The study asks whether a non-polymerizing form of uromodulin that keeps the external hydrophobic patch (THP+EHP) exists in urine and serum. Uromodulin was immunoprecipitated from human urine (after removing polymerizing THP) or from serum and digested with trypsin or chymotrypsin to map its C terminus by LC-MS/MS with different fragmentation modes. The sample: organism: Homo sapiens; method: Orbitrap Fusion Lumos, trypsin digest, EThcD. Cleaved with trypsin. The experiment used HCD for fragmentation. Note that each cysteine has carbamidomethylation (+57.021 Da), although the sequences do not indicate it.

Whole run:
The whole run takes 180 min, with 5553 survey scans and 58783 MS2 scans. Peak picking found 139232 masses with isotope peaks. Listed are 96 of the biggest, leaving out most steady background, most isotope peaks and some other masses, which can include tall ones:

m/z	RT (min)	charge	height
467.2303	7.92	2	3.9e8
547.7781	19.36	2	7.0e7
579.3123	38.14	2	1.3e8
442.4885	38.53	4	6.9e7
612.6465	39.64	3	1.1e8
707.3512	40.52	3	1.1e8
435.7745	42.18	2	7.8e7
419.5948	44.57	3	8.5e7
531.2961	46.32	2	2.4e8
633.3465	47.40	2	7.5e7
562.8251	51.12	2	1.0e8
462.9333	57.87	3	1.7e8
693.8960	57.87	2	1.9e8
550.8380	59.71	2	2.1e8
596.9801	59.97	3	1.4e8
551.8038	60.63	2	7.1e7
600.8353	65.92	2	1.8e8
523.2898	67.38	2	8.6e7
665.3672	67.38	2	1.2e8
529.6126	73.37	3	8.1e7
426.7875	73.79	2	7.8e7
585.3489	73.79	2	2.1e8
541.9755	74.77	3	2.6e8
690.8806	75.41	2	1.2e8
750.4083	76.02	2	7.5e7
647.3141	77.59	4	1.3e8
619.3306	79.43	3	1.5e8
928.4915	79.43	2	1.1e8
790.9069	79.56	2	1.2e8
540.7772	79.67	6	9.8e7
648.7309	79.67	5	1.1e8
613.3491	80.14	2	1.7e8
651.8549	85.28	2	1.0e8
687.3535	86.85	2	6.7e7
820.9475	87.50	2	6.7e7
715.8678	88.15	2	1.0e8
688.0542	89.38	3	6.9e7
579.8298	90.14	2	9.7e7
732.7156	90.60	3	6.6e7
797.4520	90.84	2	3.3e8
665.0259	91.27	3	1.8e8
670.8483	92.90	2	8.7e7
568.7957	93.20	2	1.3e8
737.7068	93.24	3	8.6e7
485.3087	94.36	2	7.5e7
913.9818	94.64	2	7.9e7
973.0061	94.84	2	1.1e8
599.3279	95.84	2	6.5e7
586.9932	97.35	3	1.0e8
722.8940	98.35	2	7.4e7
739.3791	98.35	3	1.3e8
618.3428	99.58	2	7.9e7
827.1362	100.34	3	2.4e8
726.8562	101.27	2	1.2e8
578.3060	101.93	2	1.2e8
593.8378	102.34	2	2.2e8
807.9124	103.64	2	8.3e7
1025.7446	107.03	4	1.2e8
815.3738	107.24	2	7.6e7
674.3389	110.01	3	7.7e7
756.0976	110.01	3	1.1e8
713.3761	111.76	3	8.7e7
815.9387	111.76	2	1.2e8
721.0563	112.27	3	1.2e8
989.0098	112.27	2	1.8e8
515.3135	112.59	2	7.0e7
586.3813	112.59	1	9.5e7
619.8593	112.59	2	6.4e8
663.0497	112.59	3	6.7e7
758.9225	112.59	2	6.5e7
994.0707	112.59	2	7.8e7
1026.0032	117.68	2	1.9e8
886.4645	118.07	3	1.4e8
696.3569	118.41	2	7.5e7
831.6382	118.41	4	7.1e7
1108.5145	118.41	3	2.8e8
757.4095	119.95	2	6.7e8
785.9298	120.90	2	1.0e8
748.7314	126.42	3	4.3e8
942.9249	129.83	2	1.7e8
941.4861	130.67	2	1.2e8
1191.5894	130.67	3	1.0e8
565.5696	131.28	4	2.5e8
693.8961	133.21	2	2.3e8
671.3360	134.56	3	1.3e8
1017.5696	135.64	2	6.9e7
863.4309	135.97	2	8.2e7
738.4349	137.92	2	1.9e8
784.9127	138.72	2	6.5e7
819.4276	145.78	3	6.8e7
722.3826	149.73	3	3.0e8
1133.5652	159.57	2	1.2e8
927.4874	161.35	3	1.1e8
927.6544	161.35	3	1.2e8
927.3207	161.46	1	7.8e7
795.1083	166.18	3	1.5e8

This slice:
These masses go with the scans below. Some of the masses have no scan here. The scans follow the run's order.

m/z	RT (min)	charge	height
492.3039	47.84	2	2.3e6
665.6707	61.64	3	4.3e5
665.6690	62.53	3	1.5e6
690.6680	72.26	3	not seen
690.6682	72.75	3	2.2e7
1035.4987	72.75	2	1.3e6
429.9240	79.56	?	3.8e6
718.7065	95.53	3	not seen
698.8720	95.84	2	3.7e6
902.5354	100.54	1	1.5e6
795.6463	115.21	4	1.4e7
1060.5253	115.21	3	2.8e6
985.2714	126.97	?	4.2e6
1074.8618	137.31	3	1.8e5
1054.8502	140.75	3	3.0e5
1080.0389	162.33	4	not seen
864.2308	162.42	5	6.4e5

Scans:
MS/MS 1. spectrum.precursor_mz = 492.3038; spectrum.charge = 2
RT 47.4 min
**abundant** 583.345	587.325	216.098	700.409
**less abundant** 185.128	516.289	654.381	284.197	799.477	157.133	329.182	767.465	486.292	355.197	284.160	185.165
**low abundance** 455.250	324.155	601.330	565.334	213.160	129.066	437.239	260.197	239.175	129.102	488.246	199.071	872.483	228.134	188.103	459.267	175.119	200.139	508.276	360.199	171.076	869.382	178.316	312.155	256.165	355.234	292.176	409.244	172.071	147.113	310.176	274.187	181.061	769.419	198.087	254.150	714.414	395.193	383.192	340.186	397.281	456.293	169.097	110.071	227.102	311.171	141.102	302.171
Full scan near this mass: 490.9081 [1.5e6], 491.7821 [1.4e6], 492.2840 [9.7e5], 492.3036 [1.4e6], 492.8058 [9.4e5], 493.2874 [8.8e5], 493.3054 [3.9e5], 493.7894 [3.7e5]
Assignments:
157.133	a(2)+
175.119	y(1)+
185.128	b(2)+
228.134	internal AGV
284.197	b(3)+
360.199	y(3)+
397.281	b(4)+
459.267	y(4)+
516.289	y(5)+
587.325	y(6)+
700.409	y(7)+
799.477	y(8)+
Possible sequences:
  ALVIAGVQGR: 0.99

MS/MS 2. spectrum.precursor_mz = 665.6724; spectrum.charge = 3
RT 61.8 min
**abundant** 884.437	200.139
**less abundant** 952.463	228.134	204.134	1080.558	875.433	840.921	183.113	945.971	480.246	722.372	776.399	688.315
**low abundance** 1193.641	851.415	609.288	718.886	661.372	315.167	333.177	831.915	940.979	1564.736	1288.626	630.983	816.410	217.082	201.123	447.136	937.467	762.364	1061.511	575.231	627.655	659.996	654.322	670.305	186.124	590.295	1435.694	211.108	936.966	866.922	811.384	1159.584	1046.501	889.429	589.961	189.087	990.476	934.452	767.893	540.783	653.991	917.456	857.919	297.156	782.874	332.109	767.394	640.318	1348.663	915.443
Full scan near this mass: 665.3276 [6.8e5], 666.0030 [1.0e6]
Assignments:
183.113	internal LS-H2O
186.124	y(2)-H2O+
189.087	internal SE-CO
200.139	a(2)+
201.123	internal LS
204.134	y(2)+
211.108	b(2)-NH3+
217.082	internal SE
228.134	b(2)+
297.156	b(3)-H2O+
315.167	b(3)+
332.109	internal SED
333.177	y(3)+
447.136	internal SEDD
480.246	y(4)+
540.783	y(9)++
589.961	y(15)+++
590.295	y(15)+++ M+1
609.288	y(5)+
627.655	y(16)+++
659.996	p-NH3+++
661.372	y(11)++
718.886	y(12)++
722.372	y(6)+
767.394	y(13)-H2O++
767.893	y(13)-NH3++
776.399	y(13)++
831.915	b(14)++
840.921	y(14)++
851.415	y(7)+
875.433	y(15)-H2O++
884.437	y(15)++
915.443	b(8)+
934.452	y(8)-H2O+
940.979	y(16)++
952.463	y(8)+
1080.558	y(9)+
1193.641	y(10)+
Possible sequences:
  NLSEDDKLKTELEFEGK: 0.99

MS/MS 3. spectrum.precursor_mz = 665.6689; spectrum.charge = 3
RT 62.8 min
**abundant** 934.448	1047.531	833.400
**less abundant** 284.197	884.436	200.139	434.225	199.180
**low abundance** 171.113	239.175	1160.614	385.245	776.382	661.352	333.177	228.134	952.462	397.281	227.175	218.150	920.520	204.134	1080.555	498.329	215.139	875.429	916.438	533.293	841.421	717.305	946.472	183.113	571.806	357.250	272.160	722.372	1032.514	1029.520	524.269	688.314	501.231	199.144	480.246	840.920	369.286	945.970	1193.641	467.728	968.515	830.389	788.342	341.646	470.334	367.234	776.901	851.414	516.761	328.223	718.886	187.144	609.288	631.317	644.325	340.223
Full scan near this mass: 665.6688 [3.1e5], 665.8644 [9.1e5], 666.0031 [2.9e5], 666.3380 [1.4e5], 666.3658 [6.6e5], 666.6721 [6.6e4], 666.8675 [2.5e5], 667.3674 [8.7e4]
The same precursor as scan 2. Recurring here: that scan's y(6)+, y(7)+, y(8)+, y(9)+, y(10)+, y(12)++, y(14)++ and y(15)++.
Assignments:
200.139	a(2)+
204.134	y(2)+
228.134	b(2)+
333.177	y(3)+
467.728	y(8)-H2O++
480.246	y(4)+
609.288	y(5)+
718.886	y(12)++
722.372	y(6)+
833.400	y(7)-H2O+
840.920	y(14)++
841.421	y(14)++ M+1
851.414	y(7)+
875.429	y(15)-H2O++
884.436	y(15)++
916.438	b(16)-NH3++
934.448	y(8)-H2O+
952.462	y(8)+
1080.555	y(9)+
1193.641	y(10)+
Possible sequences:
  NLSEDDKLKTELEFEGK: 0.99
Likely co-fragmented peptide: GLIITGDQVTDAK [z=2] - b(2)+ 171.113, y(2)+ 218.150, b(3)+ 284.197, b(4)+ 397.281, y(4)+ 434.225, b(5)+ 498.329, y(5)+ 533.293, y(6)+ 661.352, y(7)+ 776.382, y(10)+ 1047.531, y(11)+ 1160.614

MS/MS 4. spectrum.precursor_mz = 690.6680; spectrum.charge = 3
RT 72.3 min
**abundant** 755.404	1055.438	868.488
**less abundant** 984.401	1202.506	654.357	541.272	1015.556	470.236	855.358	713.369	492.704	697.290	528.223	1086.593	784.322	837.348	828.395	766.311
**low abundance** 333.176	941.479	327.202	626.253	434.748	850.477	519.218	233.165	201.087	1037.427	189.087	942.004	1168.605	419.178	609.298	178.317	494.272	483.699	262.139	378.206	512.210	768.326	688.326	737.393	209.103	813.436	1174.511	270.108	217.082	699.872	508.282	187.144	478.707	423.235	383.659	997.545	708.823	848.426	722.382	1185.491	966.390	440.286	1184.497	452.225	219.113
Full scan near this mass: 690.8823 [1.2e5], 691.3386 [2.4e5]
Assignments:
189.087	a(2)+
201.087	internal AE
209.103	internal AH
217.082	b(2)+
219.113	internal AF
262.139	y(2)+
270.108	b(3)-H2O+
333.176	y(3)+
378.206	y(7)++
383.659	b(8)-H2O++
419.178	b(9)-H2O++
423.235	internal TLAH
434.748	y(8)++
452.225	y(4)-H2O+
470.236	y(4)+
483.699	b(10)-H2O++
492.704	b(10)++
508.282	y(9)++
512.210	b(5)+
519.218	b(11)-H2O++
528.223	b(11)++
541.272	y(5)+
626.253	b(6)+
654.357	y(6)+
697.290	b(7)+
708.823	b(14)++
737.393	y(7)-H2O+
755.404	y(7)+
766.311	b(8)-H2O+
784.322	b(8)+
837.348	b(9)-H2O+
848.426	y(16)++
850.477	y(8)-H2O+
855.358	b(9)+
868.488	y(8)+
966.390	b(10)-H2O+
984.401	b(10)+
997.545	y(9)-H2O+
1015.556	y(9)+
1037.427	b(11)-H2O+
1055.438	b(11)+
1086.593	y(10)+
1174.511	a(12)+
1184.497	b(12)-H2O+
1185.491	b(12)-NH3+
1202.506	b(12)+
Possible sequences:
  DTASHNASAEAFLTLAHADK: 0.99

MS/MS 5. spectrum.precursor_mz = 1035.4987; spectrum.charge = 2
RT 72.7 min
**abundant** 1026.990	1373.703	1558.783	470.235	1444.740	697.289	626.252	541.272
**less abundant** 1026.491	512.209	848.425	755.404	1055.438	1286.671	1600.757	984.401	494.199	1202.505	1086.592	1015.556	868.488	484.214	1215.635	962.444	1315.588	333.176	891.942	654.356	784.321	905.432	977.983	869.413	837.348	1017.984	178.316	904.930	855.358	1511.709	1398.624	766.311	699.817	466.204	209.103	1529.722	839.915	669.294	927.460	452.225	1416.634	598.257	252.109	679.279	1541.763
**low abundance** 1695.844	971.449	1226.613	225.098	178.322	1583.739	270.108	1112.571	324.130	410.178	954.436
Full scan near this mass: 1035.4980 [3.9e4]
Same neutral mass as scan 4, at another charge and at about the same time. Recurring here: scan 4's y(4)+, y(5)+, y(6)+, y(7)+, y(8)+, y(9)+, y(10)+ and y(16)++.
Assignments:
209.103	internal AH
225.098	internal SH
252.109	internal HN
270.108	b(3)-H2O+
324.130	internal HAD
333.176	y(3)+
410.178	internal ASHN
452.225	y(4)-H2O+
470.235	y(4)+
484.214	a(5)+
494.199	b(5)-H2O+
512.209	b(5)+
541.272	y(5)+
598.257	a(6)+
626.252	b(6)+
654.356	y(6)+
669.294	a(7)+
679.279	b(7)-H2O+
697.289	b(7)+
699.817	b(14)-H2O++
755.404	y(7)+
766.311	b(8)-H2O+
784.321	b(8)+
837.348	b(9)-H2O+
839.915	y(16)-NH3++
848.425	y(16)++
855.358	b(9)+
868.488	y(8)+
869.413	b(17)++
891.942	y(17)++
904.930	b(18)++
905.432	b(18)++ M+1
927.460	y(18)++
962.444	b(19)++
977.983	y(19)++
984.401	b(10)+
1015.556	y(9)+
1026.491	p-H2O++
1026.990	p-NH3++
1055.438	b(11)+
1086.592	y(10)+
1202.505	b(12)+
1215.635	y(11)+
1286.671	y(12)+
1315.588	b(13)+
1373.703	y(13)+
1398.624	b(14)-H2O+
1416.634	b(14)+
1444.740	y(14)+
1511.709	b(15)-H2O+
1529.722	b(15)+
1541.763	y(15)-NH3+
1558.783	y(15)+
1583.739	b(16)-NH3+
1600.757	b(16)+
1695.844	y(16)+
Possible sequences:
  DTASHNASAEAFLTLAHADK: 0.99

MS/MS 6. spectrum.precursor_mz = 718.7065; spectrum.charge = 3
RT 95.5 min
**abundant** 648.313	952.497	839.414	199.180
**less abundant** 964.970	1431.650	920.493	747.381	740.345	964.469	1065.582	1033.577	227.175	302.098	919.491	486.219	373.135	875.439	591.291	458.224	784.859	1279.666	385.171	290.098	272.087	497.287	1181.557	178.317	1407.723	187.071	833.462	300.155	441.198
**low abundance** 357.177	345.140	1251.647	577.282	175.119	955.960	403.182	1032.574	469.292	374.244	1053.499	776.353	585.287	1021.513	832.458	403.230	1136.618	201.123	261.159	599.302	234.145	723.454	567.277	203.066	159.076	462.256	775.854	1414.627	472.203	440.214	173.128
Assignments:
175.119	y(1)+
199.180	a(2)+
227.175	b(2)+
345.140	internal QSE
357.177	internal EQV
374.244	b(3)+
403.230	y(3)+
497.287	internal FLVH
591.291	y(5)+
648.313	y(6)+
723.454	b(6)+
747.381	y(7)+
775.854	y(14)-H2O++
776.353	y(14)-H2O++ M+1
784.859	y(14)++
875.439	y(8)+
955.960	y(17)-NH3++
964.469	y(17)++
964.970	y(17)++ M+1
1279.666	b(11)+
1407.723	b(12)+
1414.627	y(13)-NH3+
1431.650	y(13)+
Possible sequences:
  IIFLVHPDQSEQVGGMVER: 0.99

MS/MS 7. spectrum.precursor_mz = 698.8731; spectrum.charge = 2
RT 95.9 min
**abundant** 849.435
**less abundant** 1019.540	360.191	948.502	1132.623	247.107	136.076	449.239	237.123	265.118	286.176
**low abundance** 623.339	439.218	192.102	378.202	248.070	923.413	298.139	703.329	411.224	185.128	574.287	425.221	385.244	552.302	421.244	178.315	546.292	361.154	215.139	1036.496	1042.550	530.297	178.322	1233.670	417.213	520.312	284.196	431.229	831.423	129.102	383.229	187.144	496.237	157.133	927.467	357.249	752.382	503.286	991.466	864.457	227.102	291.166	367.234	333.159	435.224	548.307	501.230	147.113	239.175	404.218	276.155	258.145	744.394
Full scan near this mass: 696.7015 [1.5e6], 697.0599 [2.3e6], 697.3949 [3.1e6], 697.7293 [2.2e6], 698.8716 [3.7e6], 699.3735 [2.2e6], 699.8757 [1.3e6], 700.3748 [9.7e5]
Assignments:
129.102	y(1)-H2O+
136.076	Imm-Y
147.113	y(1)+
157.133	internal LA-CO
185.128	internal LA
187.144	internal TL-CO
215.139	internal TL
227.102	internal PE
237.123	a(2)+
247.107	b(2)-H2O+
258.145	y(2)-H2O+
265.118	b(2)+
276.155	y(2)+
284.196	internal LAV
286.176	internal TLA
298.139	internal PEA
360.191	b(3)-H2O+
378.202	b(3)+
385.244	internal TLAV
411.224	internal PEAL
421.244	a(4)+
425.221	y(7)++
431.229	b(4)-H2O+
439.218	y(3)+
449.239	b(4)+
520.312	a(5)+
530.297	b(5)-H2O+
548.307	b(5)+
552.302	y(4)+
574.287	internal PEALY
623.339	y(5)+
703.329	internal PEALYE
752.382	y(6)+
831.423	y(7)-H2O+
849.435	y(7)+
948.502	y(8)+
1019.540	y(9)+
1132.623	y(10)+
1233.670	y(11)+
Possible sequences:
  YTLAVPEALYEK: 0.99

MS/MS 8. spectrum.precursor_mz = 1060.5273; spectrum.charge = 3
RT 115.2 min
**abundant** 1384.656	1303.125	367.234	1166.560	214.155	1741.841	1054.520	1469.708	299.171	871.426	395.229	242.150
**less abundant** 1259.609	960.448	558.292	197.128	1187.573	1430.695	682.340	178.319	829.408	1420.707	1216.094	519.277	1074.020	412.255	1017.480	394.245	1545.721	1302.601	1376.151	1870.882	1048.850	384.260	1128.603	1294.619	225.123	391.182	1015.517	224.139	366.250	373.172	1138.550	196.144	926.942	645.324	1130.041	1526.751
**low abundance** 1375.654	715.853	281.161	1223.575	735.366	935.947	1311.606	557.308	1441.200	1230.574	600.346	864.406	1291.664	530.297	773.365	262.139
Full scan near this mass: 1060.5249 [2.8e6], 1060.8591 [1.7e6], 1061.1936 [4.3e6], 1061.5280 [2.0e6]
Assignments:
197.128	internal PV
214.155	a(2)+
224.139	b(2)-H2O+
225.123	b(2)-NH3+
242.150	b(2)+
262.139	y(2)+
281.161	b(3)-H2O+
299.171	b(3)+
373.172	y(3)-H2O+
384.260	a(4)+
391.182	y(3)+
394.245	b(4)-H2O+
395.229	b(4)-NH3+
412.255	b(4)+
519.277	y(4)+
557.308	b(5)-H2O+
558.292	b(5)-NH3+
645.324	b(6)-NH3+
682.340	y(5)+
715.853	y(11)++
773.365	y(12)++
829.408	y(6)+
871.426	y(14)++
926.942	y(15)-H2O++
935.947	y(15)++
960.448	y(7)+
1015.517	b(10)-H2O+
1017.480	y(16)++
1054.520	p-H2O+++
1074.020	y(17)++
1128.603	b(11)-H2O+
1166.560	y(19)++
1187.573	y(9)+
1216.094	y(20)++
1259.609	y(21)++
1291.664	b(12)-H2O+
1294.619	y(22)-NH3++
1302.601	y(10)+
1303.125	y(22)++
1375.654	y(23)-H2O++
1376.151	y(23)-NH3++
1384.656	y(23)++
1420.707	b(13)-H2O+
1430.695	y(11)+
1441.200	y(24)++
1469.708	y(25)++
1545.721	y(12)+
1741.841	y(14)+
1870.882	y(15)+
Possible sequences:
  QLGIYSSVGQLYEPVDKDQVMFYKEDK: 0.99

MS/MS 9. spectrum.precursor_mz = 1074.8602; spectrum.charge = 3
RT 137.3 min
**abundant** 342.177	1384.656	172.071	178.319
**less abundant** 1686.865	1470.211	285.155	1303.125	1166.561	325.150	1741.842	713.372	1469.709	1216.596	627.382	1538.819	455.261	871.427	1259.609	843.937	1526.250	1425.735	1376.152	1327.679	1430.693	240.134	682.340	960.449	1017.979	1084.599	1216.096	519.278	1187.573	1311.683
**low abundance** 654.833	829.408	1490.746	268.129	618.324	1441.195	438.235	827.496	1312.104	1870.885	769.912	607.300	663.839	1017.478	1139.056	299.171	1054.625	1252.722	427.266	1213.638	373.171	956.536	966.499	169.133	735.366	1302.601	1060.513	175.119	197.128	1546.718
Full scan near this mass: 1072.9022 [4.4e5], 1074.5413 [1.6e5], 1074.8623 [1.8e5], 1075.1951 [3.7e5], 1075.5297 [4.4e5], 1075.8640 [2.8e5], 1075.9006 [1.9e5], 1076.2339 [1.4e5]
Against scan 8, the neutral mass is about 43.00 Da heavier. Shared peaks include scan 8's y(16)++, y(19)++, y(20)++, y(21)++, y(22)++, y(23)++, y(24)++ and y(25)++. Moved by the same mass: scan 8's b(2)+ to 285.155, b(3)+ to 342.177, b(4)+ to 455.261.
Assignments:
169.133	internal PV-CO
172.071	b(1)+
197.128	internal PV
268.129	b(2)-NH3+
285.155	b(2)+
299.171	internal GQL
325.150	b(3)-NH3+
342.177	b(3)+
373.171	y(3)-H2O+
427.266	a(4)+
438.235	b(4)-NH3+
455.261	b(4)+
519.278	y(4)+
618.324	b(5)+
682.340	y(5)+
829.408	y(6)+
871.427	y(14)++
960.449	y(7)+
1017.478	y(16)++
1017.979	y(16)++ M+1
1166.561	y(19)++
1187.573	y(9)+
1216.096	y(20)++
1216.596	y(20)++ M+1
1259.609	y(21)++
1302.601	y(10)+
1303.125	y(22)++
1376.152	y(23)-NH3++
1384.656	y(23)++
1430.693	y(11)+
1441.195	y(24)++
1469.709	y(25)++
1470.211	y(25)++ M+1
1526.250	y(26)++
1741.842	y(14)+
1870.885	y(15)+
Possible sequences:
  [+43.0058]-QLGIYSSVGQLYEPVDKDQVMFYKEDK: 0.90

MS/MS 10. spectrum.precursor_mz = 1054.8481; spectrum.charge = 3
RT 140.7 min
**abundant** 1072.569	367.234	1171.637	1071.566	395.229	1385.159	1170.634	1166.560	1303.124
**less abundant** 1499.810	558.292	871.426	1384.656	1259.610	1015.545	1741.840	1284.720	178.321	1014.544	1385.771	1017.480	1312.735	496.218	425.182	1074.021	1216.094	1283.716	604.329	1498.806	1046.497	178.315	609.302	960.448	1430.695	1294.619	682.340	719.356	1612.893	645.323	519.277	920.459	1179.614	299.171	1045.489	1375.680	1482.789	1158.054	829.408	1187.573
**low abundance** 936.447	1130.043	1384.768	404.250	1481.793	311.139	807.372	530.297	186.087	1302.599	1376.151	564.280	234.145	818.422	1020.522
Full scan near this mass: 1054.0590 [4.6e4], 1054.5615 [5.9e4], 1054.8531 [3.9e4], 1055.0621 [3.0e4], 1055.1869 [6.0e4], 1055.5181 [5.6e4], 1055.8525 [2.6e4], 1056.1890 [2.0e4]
Against scan 8, the neutral mass is about 17.04 Da lighter. Recurring here: that scan's y(14)++, y(16)++, y(17)++, y(19)++, y(20)++, y(21)++, y(22)++ and y(23)++.
Assignments:
299.171	internal GQL
367.234	a(4)+
395.229	b(4)+
519.277	y(4)+
530.297	a(5)+
558.292	b(5)+
645.323	b(6)+
682.340	y(5)+
829.408	y(6)+
871.426	y(14)++
960.448	y(7)+
1017.480	y(16)++
1074.021	y(17)++
1158.054	y(19)-NH3++
1166.560	y(19)++
1187.573	y(9)+
1216.094	y(20)++
1259.610	y(21)++
1294.619	y(22)-NH3++
1302.599	y(10)+
1303.124	y(22)++
1376.151	y(23)-NH3++
1384.656	y(23)++
1385.159	y(23)++ M+1
1430.695	y(11)+
1741.840	y(14)+
Possible sequences:
  [-17.0265]-QLGIYSSVGQLYEPVDKDQVMFYKEDK: 0.99
Likely co-fragmented peptide: FYNALNTIVGPVVDAEGISK [z=2] - y(2)+ 234.145, b(2)+ 311.139, y(4)+ 404.250, b(3)+ 425.182, b(4)+ 496.218, y(6)+ 604.329, b(5)+ 609.302, y(7)+ 719.356, y(8)+ 818.422, y(10)+ 1014.544, y(11)+ 1071.566, y(12)+ 1170.634, y(13)+ 1283.716, y(14)+ 1384.768, y(15)+ 1498.806

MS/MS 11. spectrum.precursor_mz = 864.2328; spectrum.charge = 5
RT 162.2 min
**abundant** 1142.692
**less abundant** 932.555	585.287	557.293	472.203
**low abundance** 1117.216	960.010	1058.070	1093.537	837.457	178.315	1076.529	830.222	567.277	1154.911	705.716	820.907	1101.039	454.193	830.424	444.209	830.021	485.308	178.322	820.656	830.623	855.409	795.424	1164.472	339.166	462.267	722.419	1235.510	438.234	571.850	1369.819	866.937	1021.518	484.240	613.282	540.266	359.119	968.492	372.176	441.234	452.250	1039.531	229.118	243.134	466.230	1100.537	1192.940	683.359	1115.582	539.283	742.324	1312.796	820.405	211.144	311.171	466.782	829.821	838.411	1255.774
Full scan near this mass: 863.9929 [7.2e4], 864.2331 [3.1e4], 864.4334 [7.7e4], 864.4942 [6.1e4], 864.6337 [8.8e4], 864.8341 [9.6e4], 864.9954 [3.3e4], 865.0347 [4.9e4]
Assignments:
372.176	internal LEE
441.234	internal PTLE
466.230	b(5)-H2O+
484.240	b(5)+
485.308	y(4)+
613.282	b(6)+
683.359	internal PTLEEL
705.716	y(20)+++
742.324	b(7)+
829.821	y(38)^5
830.021	y(38)^5 M+1
830.222	y(38)^5 M+2
830.424	y(38)^5 M+3
837.457	y(8)+
855.409	b(8)+
960.010	y(18)++
968.492	b(9)+
1021.518	b(10)-H2O+
1039.531	b(10)+
1058.070	y(20)++
1093.537	y(30)+++
1115.582	y(21)++
1117.216	y(31)+++
1154.911	y(32)+++
Possible sequences:
  GDPTLEELLAGCYRPQSAEDPVGALQHAYDLLGASHPLQK: 0.90
Likely co-fragmented peptide: LDEGGLPLPIFISSIR [z=2] - b(2)+ 229.118, y(4)+ 462.267, b(5)+ 472.203, b(6)+ 585.287, y(6)+ 722.419, b(8)+ 795.424, y(8)+ 932.555, y(10)+ 1142.692, y(11)+ 1255.774, y(12)+ 1312.796, y(13)+ 1369.819

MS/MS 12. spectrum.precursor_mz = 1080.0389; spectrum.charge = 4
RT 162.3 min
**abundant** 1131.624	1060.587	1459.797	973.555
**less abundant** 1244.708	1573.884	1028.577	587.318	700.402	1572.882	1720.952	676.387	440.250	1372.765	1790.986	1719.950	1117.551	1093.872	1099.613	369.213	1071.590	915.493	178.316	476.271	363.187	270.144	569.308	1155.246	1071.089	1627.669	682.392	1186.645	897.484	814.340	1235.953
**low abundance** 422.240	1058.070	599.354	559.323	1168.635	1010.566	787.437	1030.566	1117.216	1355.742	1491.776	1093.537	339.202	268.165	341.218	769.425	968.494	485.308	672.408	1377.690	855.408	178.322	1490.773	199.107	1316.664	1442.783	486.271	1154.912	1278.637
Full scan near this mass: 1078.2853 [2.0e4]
Same neutral mass as scan 11, in a different charge state and at about the same time. The peaks in common include that scan's b(8)+, b(9)+, y(4)+, y(20)++, y(30)+++, y(31)+++ and y(32)+++.
Assignments:
485.308	y(4)+
855.408	b(8)+
968.494	b(9)+
1058.070	y(20)++
1093.537	y(30)+++
1093.872	y(30)+++ M+1
1117.216	y(31)+++
1117.551	y(31)+++ M+1
1154.912	y(32)+++
1155.246	y(32)+++ M+1
1278.637	y(35)+++
Possible sequences:
  GDPTLEELLAGCYRPQSAEDPVGALQHAYDLLGASHPLQK: 0.60
  other: 0.40
Likely co-fragmented peptide: TPAVAFLSQLASPTVSILSEK [z=2] - b(2)+ 199.107, b(3)+ 270.144, y(3)+ 363.187, b(4)+ 369.213, b(5)+ 440.250, y(4)+ 476.271, b(6)+ 587.318, y(6)+ 676.387, b(7)+ 700.402, b(8)+ 787.437, b(9)+ 915.493, y(9)+ 973.555, b(10)+ 1028.577, y(10)+ 1060.587, b(11)+ 1099.613, y(11)+ 1131.624, b(12)+ 1186.645, y(12)+ 1244.708, y(13)+ 1372.765, y(14)+ 1459.797, y(15)+ 1572.882, y(16)+ 1719.950, y(17)+ 1790.986

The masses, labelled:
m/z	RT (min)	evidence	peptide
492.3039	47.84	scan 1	ALVIAGVQGR
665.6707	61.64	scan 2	NLSEDDKLKTELEFEGK
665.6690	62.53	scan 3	NLSEDDKLKTELEFEGK
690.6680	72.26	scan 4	DTASHNASAEAFLTLAHADK
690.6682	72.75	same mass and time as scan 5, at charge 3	DTASHNASAEAFLTLAHADK
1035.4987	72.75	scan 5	DTASHNASAEAFLTLAHADK
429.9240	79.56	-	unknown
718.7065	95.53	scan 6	IIFLVHPDQSEQVGGMVER
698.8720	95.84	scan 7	YTLAVPEALYEK
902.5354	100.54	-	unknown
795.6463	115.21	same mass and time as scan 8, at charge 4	QLGIYSSVGQLYEPVDKDQVMFYKEDK
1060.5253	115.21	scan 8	QLGIYSSVGQLYEPVDKDQVMFYKEDK
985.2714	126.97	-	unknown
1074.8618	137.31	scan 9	[+43.0058]-QLGIYSSVGQLYEPVDKDQVMFYKEDK
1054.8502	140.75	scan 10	[-17.0265]-QLGIYSSVGQLYEPVDKDQVMFYKEDK
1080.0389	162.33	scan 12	GDPTLEELLAGCYRPQSAEDPVGALQHAYDLLGASHPLQK (uncertain)
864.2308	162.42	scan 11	GDPTLEELLAGCYRPQSAEDPVGALQHAYDLLGASHPLQK